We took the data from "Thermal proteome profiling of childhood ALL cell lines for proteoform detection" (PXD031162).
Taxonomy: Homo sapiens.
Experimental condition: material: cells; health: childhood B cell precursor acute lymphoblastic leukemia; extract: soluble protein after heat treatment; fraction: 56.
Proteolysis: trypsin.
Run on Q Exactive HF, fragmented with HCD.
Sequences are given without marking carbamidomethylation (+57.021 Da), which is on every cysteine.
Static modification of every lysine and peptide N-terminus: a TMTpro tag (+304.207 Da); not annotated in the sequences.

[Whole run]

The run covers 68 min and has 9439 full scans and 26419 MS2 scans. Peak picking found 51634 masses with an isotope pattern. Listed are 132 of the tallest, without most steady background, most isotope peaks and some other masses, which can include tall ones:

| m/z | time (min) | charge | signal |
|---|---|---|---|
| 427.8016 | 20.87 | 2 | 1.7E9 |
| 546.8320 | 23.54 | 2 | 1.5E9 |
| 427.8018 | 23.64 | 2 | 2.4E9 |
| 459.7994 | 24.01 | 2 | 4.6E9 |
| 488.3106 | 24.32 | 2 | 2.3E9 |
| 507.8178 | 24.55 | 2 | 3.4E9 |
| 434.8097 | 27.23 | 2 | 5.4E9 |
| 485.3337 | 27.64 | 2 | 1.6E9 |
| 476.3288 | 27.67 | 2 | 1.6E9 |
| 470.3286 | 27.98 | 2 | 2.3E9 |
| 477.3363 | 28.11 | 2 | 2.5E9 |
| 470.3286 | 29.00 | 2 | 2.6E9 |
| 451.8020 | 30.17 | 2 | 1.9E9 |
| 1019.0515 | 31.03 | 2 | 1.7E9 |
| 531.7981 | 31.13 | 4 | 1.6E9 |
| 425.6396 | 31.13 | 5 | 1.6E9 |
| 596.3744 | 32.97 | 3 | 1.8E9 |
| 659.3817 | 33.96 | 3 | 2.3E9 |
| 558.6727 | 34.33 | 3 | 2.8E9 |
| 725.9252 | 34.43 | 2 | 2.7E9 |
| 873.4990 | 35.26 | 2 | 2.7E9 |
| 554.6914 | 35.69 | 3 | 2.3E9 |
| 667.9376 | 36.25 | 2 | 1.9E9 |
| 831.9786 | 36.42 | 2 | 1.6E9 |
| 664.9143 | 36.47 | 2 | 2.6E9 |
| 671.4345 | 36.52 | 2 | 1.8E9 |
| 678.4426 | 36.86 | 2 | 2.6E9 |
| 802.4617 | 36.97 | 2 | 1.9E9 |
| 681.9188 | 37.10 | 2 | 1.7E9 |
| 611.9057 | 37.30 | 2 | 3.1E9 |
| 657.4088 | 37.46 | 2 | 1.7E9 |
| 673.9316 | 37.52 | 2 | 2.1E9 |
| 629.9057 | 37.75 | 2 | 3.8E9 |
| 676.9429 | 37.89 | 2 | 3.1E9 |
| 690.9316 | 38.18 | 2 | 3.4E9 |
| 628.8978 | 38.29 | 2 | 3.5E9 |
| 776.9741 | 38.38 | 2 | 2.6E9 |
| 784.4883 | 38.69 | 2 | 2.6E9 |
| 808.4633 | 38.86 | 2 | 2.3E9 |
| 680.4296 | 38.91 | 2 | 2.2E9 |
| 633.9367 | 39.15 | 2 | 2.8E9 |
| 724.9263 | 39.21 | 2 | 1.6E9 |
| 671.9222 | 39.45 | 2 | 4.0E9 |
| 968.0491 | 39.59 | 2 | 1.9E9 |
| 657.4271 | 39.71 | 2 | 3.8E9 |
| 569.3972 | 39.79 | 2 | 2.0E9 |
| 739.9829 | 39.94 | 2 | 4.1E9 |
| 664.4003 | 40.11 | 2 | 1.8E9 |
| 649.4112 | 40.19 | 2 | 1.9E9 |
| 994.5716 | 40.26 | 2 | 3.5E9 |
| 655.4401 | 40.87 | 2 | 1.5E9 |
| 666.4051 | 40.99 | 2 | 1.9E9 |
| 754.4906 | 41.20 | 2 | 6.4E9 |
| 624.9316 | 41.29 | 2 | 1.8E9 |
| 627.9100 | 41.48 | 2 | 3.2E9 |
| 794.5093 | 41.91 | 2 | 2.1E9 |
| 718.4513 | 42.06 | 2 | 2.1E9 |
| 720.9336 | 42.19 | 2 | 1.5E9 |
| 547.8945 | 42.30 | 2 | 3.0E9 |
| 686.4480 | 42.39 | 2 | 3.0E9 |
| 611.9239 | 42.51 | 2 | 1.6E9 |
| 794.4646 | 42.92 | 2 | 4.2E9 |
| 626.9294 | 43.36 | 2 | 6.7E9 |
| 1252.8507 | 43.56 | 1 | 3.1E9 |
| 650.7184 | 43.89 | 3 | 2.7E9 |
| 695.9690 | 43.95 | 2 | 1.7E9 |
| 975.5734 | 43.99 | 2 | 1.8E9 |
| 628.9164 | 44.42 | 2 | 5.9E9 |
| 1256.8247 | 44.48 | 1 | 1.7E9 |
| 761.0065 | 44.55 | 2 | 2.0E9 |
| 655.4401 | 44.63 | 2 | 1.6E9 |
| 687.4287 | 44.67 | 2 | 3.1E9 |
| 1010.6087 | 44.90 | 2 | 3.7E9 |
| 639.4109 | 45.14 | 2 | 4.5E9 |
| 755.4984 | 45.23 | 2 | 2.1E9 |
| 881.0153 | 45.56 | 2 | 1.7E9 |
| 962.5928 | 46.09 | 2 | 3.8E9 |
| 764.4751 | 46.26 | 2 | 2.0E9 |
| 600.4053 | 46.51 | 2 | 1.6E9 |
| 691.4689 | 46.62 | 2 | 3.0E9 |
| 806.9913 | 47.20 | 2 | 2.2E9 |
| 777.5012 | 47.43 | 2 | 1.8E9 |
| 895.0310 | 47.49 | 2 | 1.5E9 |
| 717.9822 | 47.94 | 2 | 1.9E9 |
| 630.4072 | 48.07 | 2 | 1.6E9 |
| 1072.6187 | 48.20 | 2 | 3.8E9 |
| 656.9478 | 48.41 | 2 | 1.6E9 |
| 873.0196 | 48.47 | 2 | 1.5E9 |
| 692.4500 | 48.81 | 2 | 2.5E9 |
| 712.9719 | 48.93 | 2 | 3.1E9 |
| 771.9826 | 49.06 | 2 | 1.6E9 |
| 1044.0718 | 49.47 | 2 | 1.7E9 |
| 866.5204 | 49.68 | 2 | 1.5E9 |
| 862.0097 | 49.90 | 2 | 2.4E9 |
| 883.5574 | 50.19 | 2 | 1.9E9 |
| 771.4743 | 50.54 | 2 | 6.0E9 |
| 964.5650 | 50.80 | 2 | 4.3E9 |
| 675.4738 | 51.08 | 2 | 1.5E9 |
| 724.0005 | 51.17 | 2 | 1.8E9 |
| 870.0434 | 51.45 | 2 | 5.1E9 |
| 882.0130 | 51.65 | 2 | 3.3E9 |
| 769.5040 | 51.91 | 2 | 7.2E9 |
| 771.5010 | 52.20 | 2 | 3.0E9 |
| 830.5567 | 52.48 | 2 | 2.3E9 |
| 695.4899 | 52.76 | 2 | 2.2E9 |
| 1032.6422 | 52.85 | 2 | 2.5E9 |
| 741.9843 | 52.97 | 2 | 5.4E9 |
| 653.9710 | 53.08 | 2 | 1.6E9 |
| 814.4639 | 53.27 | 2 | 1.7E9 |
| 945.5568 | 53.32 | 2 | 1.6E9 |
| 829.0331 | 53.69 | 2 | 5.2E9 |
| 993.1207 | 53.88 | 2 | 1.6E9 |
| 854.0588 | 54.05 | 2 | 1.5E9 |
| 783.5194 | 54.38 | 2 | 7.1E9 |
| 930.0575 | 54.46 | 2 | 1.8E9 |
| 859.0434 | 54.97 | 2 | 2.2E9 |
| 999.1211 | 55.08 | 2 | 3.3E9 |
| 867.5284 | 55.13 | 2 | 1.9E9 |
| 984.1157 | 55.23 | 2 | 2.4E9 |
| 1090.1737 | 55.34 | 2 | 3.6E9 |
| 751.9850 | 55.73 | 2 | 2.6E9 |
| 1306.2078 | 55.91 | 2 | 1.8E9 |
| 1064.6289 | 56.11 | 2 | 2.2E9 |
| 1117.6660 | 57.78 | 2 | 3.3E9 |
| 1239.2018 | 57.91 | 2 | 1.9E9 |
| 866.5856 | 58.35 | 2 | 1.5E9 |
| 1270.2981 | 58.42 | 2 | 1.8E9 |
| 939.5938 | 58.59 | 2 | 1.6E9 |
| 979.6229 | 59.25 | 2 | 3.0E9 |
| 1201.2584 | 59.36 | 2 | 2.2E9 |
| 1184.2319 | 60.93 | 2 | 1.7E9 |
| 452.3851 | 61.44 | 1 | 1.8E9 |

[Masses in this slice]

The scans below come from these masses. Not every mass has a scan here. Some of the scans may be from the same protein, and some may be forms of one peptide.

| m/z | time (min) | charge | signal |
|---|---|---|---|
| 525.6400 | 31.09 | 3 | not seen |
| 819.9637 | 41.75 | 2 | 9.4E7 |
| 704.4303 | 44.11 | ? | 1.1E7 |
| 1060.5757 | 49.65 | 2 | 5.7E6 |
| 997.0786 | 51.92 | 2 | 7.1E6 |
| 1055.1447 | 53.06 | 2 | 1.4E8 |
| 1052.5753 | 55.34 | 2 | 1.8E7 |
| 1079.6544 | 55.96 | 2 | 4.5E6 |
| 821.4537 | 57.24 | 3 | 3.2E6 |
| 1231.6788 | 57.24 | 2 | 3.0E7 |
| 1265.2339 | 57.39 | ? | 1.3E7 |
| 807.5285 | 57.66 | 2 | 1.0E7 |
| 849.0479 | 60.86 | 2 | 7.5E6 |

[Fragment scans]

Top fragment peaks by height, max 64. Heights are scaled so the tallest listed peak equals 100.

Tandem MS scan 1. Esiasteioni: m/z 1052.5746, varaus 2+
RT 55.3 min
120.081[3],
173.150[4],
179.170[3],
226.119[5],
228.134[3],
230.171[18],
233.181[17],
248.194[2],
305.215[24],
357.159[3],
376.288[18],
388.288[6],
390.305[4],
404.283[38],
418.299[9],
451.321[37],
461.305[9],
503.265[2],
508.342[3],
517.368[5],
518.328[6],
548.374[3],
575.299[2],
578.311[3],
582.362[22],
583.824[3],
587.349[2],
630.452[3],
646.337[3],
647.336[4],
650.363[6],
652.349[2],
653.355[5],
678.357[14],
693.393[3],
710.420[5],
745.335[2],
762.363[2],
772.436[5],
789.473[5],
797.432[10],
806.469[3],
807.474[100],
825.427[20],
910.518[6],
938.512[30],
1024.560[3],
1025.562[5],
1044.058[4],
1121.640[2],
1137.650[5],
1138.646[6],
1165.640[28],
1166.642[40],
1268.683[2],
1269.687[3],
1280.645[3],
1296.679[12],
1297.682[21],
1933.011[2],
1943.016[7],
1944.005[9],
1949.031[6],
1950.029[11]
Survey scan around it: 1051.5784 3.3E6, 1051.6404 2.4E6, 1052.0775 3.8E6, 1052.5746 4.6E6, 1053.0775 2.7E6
Rank 1: VGGCFLNLMPQMK isolated at M+1
Assignment confidence: 80%
From: Rho guanine nucleotide exchange factor 7 (ARHGEF7, Q14155), if the peptide is right
What each peak is: 807.474 y4; 1166.642 b8 M+1; 404.283 b1; 451.321 y1; 938.512 b6; 1165.640 b8; 305.215 intact tag; 582.362 y2; 1297.682 b9 M+1; 825.427 b5; 376.288 a1; 678.357 b4; 1296.679 b9; 797.432 a5; 461.305 b2; 518.328 b3; 650.363 a4; 1138.646 a8 M+1; 910.518 a6; 226.119 internal-PQ; 1137.650 a8; 710.420 y3; 1269.687 a9 M+1; 357.159 internal-MPQ; 228.134 internal-LN; 120.081 imm F; 693.393 y3-NH3; 1268.683 a9

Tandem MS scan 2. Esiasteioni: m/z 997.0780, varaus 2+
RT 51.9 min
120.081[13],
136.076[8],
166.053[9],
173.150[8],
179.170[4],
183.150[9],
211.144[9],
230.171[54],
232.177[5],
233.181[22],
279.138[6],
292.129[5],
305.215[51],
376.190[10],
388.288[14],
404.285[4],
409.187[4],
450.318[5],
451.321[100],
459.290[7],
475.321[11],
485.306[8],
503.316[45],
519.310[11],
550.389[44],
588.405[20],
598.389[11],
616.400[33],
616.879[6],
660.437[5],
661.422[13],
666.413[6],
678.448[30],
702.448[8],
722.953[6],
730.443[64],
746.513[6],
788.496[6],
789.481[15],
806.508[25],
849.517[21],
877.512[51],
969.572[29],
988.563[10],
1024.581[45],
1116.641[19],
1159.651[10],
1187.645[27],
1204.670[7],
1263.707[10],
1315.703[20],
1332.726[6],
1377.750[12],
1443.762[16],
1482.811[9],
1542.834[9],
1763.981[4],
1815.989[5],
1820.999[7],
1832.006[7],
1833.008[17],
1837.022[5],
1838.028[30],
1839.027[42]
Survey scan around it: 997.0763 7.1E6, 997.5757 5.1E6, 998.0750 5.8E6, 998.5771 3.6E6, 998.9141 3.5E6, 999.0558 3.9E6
Rank 1: PTLNFFYQQVK
Assignment confidence: 99%
From: Focal adhesion kinase 1 (PTK2, Q05397)
What each peak is: 451.321 y1; 730.443 b4; 305.215 intact tag; 877.512 b5; 1024.581 b6; 503.316 b2; 550.389 y2; 616.400 b3; 678.448 y3; 969.572 y5; 1187.645 b7; 806.508 y4; 849.517 a5; 1315.703 b8; 588.405 a3; 1116.641 y6; 1443.762 b9; 789.481 y4-NH3; 661.422 y3-NH3; 120.081 imm F; 1377.750 y8; 475.321 a2; 598.389 b3-H2O; 988.563 precursor-NH3^2+; 1263.707 y7; 1159.651 a7; 1542.834 b10; 702.448 a4; 136.076 imm Y; 485.306 b2-H2O; 788.496 y4-H2O; 292.129 internal-YQ; 660.437 y3-H2O; 409.187 internal-NFF

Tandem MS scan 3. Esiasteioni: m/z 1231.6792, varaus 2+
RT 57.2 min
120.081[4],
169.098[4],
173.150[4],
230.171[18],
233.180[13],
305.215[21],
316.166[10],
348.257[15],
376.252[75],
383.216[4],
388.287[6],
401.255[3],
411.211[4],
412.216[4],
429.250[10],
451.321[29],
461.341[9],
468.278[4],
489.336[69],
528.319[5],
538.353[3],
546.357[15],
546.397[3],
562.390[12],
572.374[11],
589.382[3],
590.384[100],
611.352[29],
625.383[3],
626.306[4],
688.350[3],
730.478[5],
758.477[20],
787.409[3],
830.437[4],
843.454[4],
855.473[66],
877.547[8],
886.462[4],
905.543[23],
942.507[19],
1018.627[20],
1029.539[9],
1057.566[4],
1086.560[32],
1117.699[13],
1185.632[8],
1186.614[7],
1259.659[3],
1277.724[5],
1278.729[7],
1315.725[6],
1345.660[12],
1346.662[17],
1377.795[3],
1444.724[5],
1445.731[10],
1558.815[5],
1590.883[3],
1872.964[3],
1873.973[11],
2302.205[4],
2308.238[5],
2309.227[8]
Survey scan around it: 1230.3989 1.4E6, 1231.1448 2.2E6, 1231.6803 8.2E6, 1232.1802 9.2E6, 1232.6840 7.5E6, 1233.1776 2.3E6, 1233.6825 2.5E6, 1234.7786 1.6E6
Rank 1: ALTPAFLVCVGSSPFCK
Assignment confidence: 99%
From: Tetratricopeptide repeat protein 4 (TTC4, O95801)
What each peak is: 590.384 b3; 376.252 b1; 489.336 b2; 855.473 y4; 1086.560 y7; 451.321 y1; 611.352 y2; 905.543 b6; 305.215 intact tag; 1018.627 b7; 758.477 b5; 942.507 y5; 1346.662 y9 M+1; 348.257 a1; 1117.699 b8; 562.390 a3; 1345.660 y9; 572.374 b3-H2O; 316.166 internal-PAF; 429.250 internal-PAFL; 1029.539 y6; 461.341 a2; 1185.632 y8; 877.547 a6; 1278.729 b9 M+1; 528.319 internal-PAFLV; 1277.724 b9; 730.478 a5; 1444.724 y10; 169.098 internal-PA; 120.081 imm F; 688.350 internal-PAFLVC; 1872.964 y14

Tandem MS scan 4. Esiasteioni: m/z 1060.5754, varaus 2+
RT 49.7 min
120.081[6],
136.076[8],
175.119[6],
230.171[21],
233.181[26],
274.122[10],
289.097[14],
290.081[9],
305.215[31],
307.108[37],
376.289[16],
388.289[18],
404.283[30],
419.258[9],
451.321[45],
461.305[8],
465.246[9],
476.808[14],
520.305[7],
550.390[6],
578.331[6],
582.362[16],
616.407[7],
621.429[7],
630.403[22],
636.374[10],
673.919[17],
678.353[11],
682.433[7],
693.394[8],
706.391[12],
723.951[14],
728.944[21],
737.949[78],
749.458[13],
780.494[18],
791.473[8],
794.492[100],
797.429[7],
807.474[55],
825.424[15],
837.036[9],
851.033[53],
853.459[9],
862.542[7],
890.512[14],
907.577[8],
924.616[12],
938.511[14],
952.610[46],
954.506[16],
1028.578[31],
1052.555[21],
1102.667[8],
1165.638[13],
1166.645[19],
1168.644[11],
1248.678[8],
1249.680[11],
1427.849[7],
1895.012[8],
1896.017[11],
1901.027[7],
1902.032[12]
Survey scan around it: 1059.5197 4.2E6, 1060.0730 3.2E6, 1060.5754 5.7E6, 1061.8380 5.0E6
Rank 1: VGGCFLNLM[Oxidation]PQMK isolated at M+1
Assignment confidence: 99%
From: Rho guanine nucleotide exchange factor 7 (ARHGEF7, Q14155)
What each peak is: 807.474 y4; 451.321 y1; 305.215 intact tag; 404.283 b1; 1052.555 b7; 1166.645 b8 M+1; 376.289 a1; 582.362 y2; 954.506 y5; 825.424 b5; 890.512 y5-CH4SO; 938.511 b6; 1165.638 b8; 1249.680 b9-CH4SO M+1; 678.353 b4; 693.394 y3-NH3; 1248.678 b9-CH4SO; 461.305 b2; 797.429 a5; 120.081 imm F

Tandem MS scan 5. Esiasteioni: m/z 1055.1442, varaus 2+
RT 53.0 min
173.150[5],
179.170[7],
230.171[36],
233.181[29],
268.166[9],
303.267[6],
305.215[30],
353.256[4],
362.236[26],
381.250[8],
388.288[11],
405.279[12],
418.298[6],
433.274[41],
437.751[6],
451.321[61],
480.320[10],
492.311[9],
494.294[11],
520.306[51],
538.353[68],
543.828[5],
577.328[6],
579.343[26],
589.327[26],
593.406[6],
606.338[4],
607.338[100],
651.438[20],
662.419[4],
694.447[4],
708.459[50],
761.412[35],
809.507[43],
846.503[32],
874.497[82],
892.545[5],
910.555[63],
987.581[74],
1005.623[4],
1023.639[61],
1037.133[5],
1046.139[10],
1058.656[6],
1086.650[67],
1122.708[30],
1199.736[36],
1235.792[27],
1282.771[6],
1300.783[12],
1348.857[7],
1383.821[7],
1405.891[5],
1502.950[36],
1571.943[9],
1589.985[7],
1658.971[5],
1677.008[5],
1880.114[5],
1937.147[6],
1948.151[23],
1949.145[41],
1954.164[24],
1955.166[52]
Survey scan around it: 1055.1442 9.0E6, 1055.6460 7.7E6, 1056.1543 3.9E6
Rank 1: GASSPGILVLTTGLSK
Assignment confidence: 99%
From: Rho guanine nucleotide exchange factor 7 (ARHGEF7, Q14155)
What each peak is: 607.338 b4; 874.497 b7; 987.581 b8; 538.353 y2; 1086.650 b9; 910.555 y6; 1023.639 y7; 451.321 y1; 520.306 b3; 708.459 y4; 809.507 y5; 433.274 b2; 1502.950 y12; 1199.736 b10; 761.412 b6; 846.503 a7; 305.215 intact tag; 1122.708 y8; 1235.792 y9; 362.236 b1; 589.327 b4-H2O; 579.343 a4; 651.438 y3; 1300.783 b11; 405.279 a2; 480.320 internal-PGILV; 1046.139 precursor-H2O^2+; 492.311 a3; 1571.943 b14; 268.166 internal-PGI; 381.250 internal-PGIL; 1589.985 y13; 1383.821 b12-H2O; 593.406 internal-PGILVL; 1282.771 b11-H2O; 1058.656 a9; 1677.008 y14; 1405.891 y11; 1658.971 b15; 892.545 y6-H2O; 694.447 y11-H2O^2+; 1005.623 y7-H2O

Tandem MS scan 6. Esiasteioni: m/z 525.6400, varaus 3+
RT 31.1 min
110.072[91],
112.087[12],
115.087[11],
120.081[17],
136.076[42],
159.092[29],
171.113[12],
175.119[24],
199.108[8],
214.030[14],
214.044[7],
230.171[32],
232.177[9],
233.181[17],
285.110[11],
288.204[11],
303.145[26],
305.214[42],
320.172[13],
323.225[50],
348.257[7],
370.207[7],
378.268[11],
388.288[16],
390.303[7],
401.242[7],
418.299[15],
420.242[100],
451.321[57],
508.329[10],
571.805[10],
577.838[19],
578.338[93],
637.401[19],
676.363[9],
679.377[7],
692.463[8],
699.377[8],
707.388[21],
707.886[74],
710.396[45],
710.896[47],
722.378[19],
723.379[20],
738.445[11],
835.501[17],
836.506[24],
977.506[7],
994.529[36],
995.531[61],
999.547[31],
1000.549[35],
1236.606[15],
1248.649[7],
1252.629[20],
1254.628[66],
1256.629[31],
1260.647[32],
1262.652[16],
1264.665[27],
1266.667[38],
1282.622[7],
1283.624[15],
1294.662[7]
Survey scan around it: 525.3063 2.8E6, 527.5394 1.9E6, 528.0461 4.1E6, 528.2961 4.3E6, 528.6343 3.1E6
Rank 1: unassigned

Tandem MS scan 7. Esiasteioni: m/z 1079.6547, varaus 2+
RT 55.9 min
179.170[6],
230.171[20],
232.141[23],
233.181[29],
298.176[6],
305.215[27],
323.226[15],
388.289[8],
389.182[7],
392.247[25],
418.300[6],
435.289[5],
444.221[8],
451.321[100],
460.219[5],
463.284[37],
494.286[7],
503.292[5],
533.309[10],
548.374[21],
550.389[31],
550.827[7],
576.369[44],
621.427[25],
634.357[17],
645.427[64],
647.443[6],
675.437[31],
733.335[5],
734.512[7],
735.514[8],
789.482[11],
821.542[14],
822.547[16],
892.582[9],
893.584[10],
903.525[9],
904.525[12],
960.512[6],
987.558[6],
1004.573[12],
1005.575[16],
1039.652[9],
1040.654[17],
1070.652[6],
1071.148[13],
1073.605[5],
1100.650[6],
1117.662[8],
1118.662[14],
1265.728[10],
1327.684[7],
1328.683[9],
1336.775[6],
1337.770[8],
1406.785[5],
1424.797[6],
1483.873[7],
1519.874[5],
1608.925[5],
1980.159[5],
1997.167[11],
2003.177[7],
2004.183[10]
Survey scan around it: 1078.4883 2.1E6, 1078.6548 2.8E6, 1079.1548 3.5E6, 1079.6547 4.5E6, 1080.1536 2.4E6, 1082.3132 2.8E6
Rank 1: SALVNNTIFASLAVK isolated at M+2
Assignment confidence: 99%
From: Endoribonuclease Dicer (DICER1, Q9UPY3)
What each peak is: 451.321 y1; 576.369 b3; 463.284 b2; 550.389 y2; 675.437 b4; 305.215 intact tag; 392.247 b1; 621.427 y3; 548.374 a3; 1040.654 y7 M+1; 822.547 y5 M+1; 1005.575 b7 M+1; 821.542 y5; 1118.662 b8 M+1; 904.525 b6 M+1; 1004.573 b7; 789.482 b5; 893.584 y6 M+1; 903.525 b6; 892.582 y6; 1039.652 y7; 735.514 y4 M+1; 1117.662 b8; 734.512 y4; 647.443 a4; 435.289 a2

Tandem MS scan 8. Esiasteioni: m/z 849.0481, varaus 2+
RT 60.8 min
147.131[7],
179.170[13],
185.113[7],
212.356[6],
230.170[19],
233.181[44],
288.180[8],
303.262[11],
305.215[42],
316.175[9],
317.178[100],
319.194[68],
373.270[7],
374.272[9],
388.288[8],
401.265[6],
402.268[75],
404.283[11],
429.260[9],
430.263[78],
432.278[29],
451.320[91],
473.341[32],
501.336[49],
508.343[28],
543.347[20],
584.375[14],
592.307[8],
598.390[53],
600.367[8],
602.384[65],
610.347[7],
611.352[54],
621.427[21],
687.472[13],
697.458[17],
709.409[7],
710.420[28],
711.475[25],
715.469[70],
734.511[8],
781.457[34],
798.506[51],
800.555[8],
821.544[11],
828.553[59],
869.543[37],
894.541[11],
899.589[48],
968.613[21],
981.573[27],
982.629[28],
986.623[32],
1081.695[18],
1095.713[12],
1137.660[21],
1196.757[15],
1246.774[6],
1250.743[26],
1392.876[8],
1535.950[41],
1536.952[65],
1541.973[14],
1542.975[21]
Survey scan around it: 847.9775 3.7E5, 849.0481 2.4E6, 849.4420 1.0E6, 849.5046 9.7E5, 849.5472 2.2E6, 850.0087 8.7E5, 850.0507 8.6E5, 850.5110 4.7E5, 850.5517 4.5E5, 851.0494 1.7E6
Rank 1: PVTLLASLFK
Assignment confidence: 99%
From: CCA tRNA nucleotidyltransferase 1, mitochondrial (TRNT1, Q96Q11)
What each peak is: 451.320 y1; 402.268 b1; 715.469 b4; 602.384 b3; 828.553 b5; 598.390 y2; 798.506 y4; 501.336 b2; 899.589 b6; 305.215 intact tag; 869.543 y5; 473.341 a2; 986.623 b7; 982.629 y6; 711.475 y3; 968.613 b7-H2O; 1081.695 b8-H2O; 697.458 b4-H2O; 1196.757 y8; 584.375 b3-H2O; 687.472 a4; 1095.713 y7; 374.272 a1; 800.555 a5; 1246.774 b9

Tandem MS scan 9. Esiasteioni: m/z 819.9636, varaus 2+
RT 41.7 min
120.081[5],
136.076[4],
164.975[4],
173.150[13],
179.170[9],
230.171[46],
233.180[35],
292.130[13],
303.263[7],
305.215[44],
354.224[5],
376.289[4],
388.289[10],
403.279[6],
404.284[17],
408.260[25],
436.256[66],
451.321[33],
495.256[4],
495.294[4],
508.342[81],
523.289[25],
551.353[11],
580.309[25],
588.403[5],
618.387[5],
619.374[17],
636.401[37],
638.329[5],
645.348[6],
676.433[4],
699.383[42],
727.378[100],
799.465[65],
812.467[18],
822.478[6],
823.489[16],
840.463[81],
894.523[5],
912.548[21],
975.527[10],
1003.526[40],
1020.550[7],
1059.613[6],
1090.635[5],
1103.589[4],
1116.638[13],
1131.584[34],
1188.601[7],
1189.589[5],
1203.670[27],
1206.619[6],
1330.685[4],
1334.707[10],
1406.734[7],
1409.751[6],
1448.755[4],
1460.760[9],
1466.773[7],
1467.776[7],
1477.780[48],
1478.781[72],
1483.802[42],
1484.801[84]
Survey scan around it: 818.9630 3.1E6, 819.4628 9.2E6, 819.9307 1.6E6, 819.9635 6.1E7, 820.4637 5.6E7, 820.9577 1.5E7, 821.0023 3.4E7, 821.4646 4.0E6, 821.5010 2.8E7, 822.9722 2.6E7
Rank 1: MSGFIYQGK
Assignment confidence: 99%
From: Rho guanine nucleotide exchange factor 7 (ARHGEF7, Q14155) (or a close relative)
What each peak is: 727.378 b4; 840.463 b5; 508.342 y2; 436.256 b1; 799.465 y4; 305.215 intact tag; 699.383 a4; 1003.526 b6; 636.401 y3; 1131.584 b7; 451.321 y1; 1203.670 y8; 580.309 b3; 408.260 a1; 523.289 b2; 912.548 y5; 812.467 a5; 619.374 y3-NH3; 1116.638 y7; 292.130 internal-YQ; 975.527 a6; 1188.601 b8; 1059.613 y6; 618.387 y3-H2O; 120.081 imm F; 136.076 imm Y; 1103.589 a7; 495.294 a2

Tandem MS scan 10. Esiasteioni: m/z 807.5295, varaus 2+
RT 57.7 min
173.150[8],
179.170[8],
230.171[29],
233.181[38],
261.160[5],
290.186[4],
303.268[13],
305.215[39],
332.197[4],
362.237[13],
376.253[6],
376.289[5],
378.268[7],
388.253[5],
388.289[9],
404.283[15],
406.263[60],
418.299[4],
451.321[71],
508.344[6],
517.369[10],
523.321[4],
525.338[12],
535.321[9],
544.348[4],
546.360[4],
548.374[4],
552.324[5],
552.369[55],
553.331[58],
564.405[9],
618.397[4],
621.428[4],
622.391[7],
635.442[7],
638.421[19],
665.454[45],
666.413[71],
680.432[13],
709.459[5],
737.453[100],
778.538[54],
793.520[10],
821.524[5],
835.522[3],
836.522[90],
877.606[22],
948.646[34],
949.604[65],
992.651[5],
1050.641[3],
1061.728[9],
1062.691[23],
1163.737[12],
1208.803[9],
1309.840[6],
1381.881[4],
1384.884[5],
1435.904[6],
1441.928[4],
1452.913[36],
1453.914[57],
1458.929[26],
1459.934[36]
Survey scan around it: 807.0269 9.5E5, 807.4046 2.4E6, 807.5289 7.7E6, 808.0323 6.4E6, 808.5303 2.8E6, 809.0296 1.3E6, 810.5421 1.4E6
Rank 1: TFIAVLLTK
Assignment confidence: 99%
From: Endoribonuclease Dicer (DICER1, Q9UPY3)
What each peak is: 737.453 b4; 836.522 b5; 666.413 b3; 451.321 y1; 949.604 b6; 406.263 b1; 553.331 b2; 552.369 y2; 778.538 y4; 665.454 y3; 305.215 intact tag; 948.646 y6; 1062.691 b7; 877.606 y5; 638.421 a3; 525.338 a2; 1163.737 b8; 1208.803 y8; 1061.728 y7; 535.321 b2-H2O; 378.268 a1; 261.160 internal-FI; 709.459 a4; 332.197 internal-FIA

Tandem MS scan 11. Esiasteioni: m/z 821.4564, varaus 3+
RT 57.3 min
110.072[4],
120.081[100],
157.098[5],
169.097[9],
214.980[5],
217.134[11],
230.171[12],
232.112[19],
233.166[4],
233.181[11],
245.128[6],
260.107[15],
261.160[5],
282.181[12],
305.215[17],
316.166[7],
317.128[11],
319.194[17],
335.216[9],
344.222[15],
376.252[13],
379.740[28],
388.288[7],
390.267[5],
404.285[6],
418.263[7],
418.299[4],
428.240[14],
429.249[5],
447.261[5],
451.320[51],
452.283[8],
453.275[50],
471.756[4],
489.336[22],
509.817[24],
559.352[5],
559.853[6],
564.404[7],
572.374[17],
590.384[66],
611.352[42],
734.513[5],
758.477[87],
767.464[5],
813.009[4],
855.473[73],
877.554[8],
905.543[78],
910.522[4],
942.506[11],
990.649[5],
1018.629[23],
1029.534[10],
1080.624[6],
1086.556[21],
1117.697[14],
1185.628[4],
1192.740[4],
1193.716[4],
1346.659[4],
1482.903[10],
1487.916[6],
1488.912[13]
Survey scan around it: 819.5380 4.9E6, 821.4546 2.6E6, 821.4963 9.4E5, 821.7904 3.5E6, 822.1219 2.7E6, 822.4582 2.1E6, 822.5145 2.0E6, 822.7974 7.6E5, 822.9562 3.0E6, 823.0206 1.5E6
Same neutral mass as scan 3, in a different charge state and at about the same time. Shared peaks include that scan's b8, y1, y2, y4, y5, y6, y7 and y8.
Rank 1: ALTPAFLVCVGSSPFCK
Assignment confidence: 99%
From: Tetratricopeptide repeat protein 4 (TTC4, O95801)
What each peak is: 120.081 imm F; 758.477 b5; 905.543 b6; 855.473 y4; 590.384 b3; 451.320 y1; 611.352 y2; 1018.629 b7; 489.336 b2; 1086.556 y7; 232.112 internal-VC-CO; 572.374 b3-H2O; 305.215 intact tag; 260.107 internal-VC; 428.240 y4^2+; 1117.697 b8; 376.252 b1; 217.134 internal-PF-CO; 942.506 y5; 317.128 internal-CVG; 1029.534 y6; 169.097 internal-PA; 877.554 a6; 316.166 internal-PAF; 245.128 internal-PF; 261.160 internal-FL; 429.249 internal-PAFL; 157.098 internal-VG; 233.166 internal-FL-CO; 1185.628 y8; 471.756 y5^2+

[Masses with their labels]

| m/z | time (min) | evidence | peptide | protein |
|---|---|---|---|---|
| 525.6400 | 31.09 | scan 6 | no label | - |
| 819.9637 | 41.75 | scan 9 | MSGFIYQGK | ARHGEF7 (or a close relative) |
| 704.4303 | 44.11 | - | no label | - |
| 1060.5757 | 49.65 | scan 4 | VGGCFLNLM[Oxidation]PQMK isolated at M+1 | ARHGEF7 |
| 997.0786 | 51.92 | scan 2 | PTLNFFYQQVK | PTK2 |
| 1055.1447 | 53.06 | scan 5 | GASSPGILVLTTGLSK | ARHGEF7 |
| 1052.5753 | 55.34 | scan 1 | VGGCFLNLMPQMK isolated at M+1 (uncertain) | ARHGEF7, if the peptide is right |
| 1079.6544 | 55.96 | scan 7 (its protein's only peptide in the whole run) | SALVNNTIFASLAVK isolated at M+2 | DICER1 (rests on one peptide) |
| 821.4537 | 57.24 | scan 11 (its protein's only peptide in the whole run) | ALTPAFLVCVGSSPFCK | TTC4 (rests on one peptide) |
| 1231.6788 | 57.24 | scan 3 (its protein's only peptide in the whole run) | ALTPAFLVCVGSSPFCK | TTC4 (rests on one peptide) |
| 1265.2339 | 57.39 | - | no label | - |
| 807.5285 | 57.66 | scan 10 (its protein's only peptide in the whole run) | TFIAVLLTK | DICER1 (rests on one peptide) |
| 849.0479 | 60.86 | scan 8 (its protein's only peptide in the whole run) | PVTLLASLFK | TRNT1 (rests on one peptide) |

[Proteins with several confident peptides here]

- Scans 4, 5 and 9: 3 peptides of Rho guanine nucleotide exchange factor 7 (ARHGEF7, Q14155). These scans cover residues 346-358, 390-405 and 517-525 of its 803 residues. 1 of the peptides could also come from a close relative. Scan 1 may belong here too.
- Scans 7 and 10: 2 peptides of Endoribonuclease Dicer (DICER1, Q9UPY3). These scans cover residues 71-79 and 1737-1751 of its 1922 residues.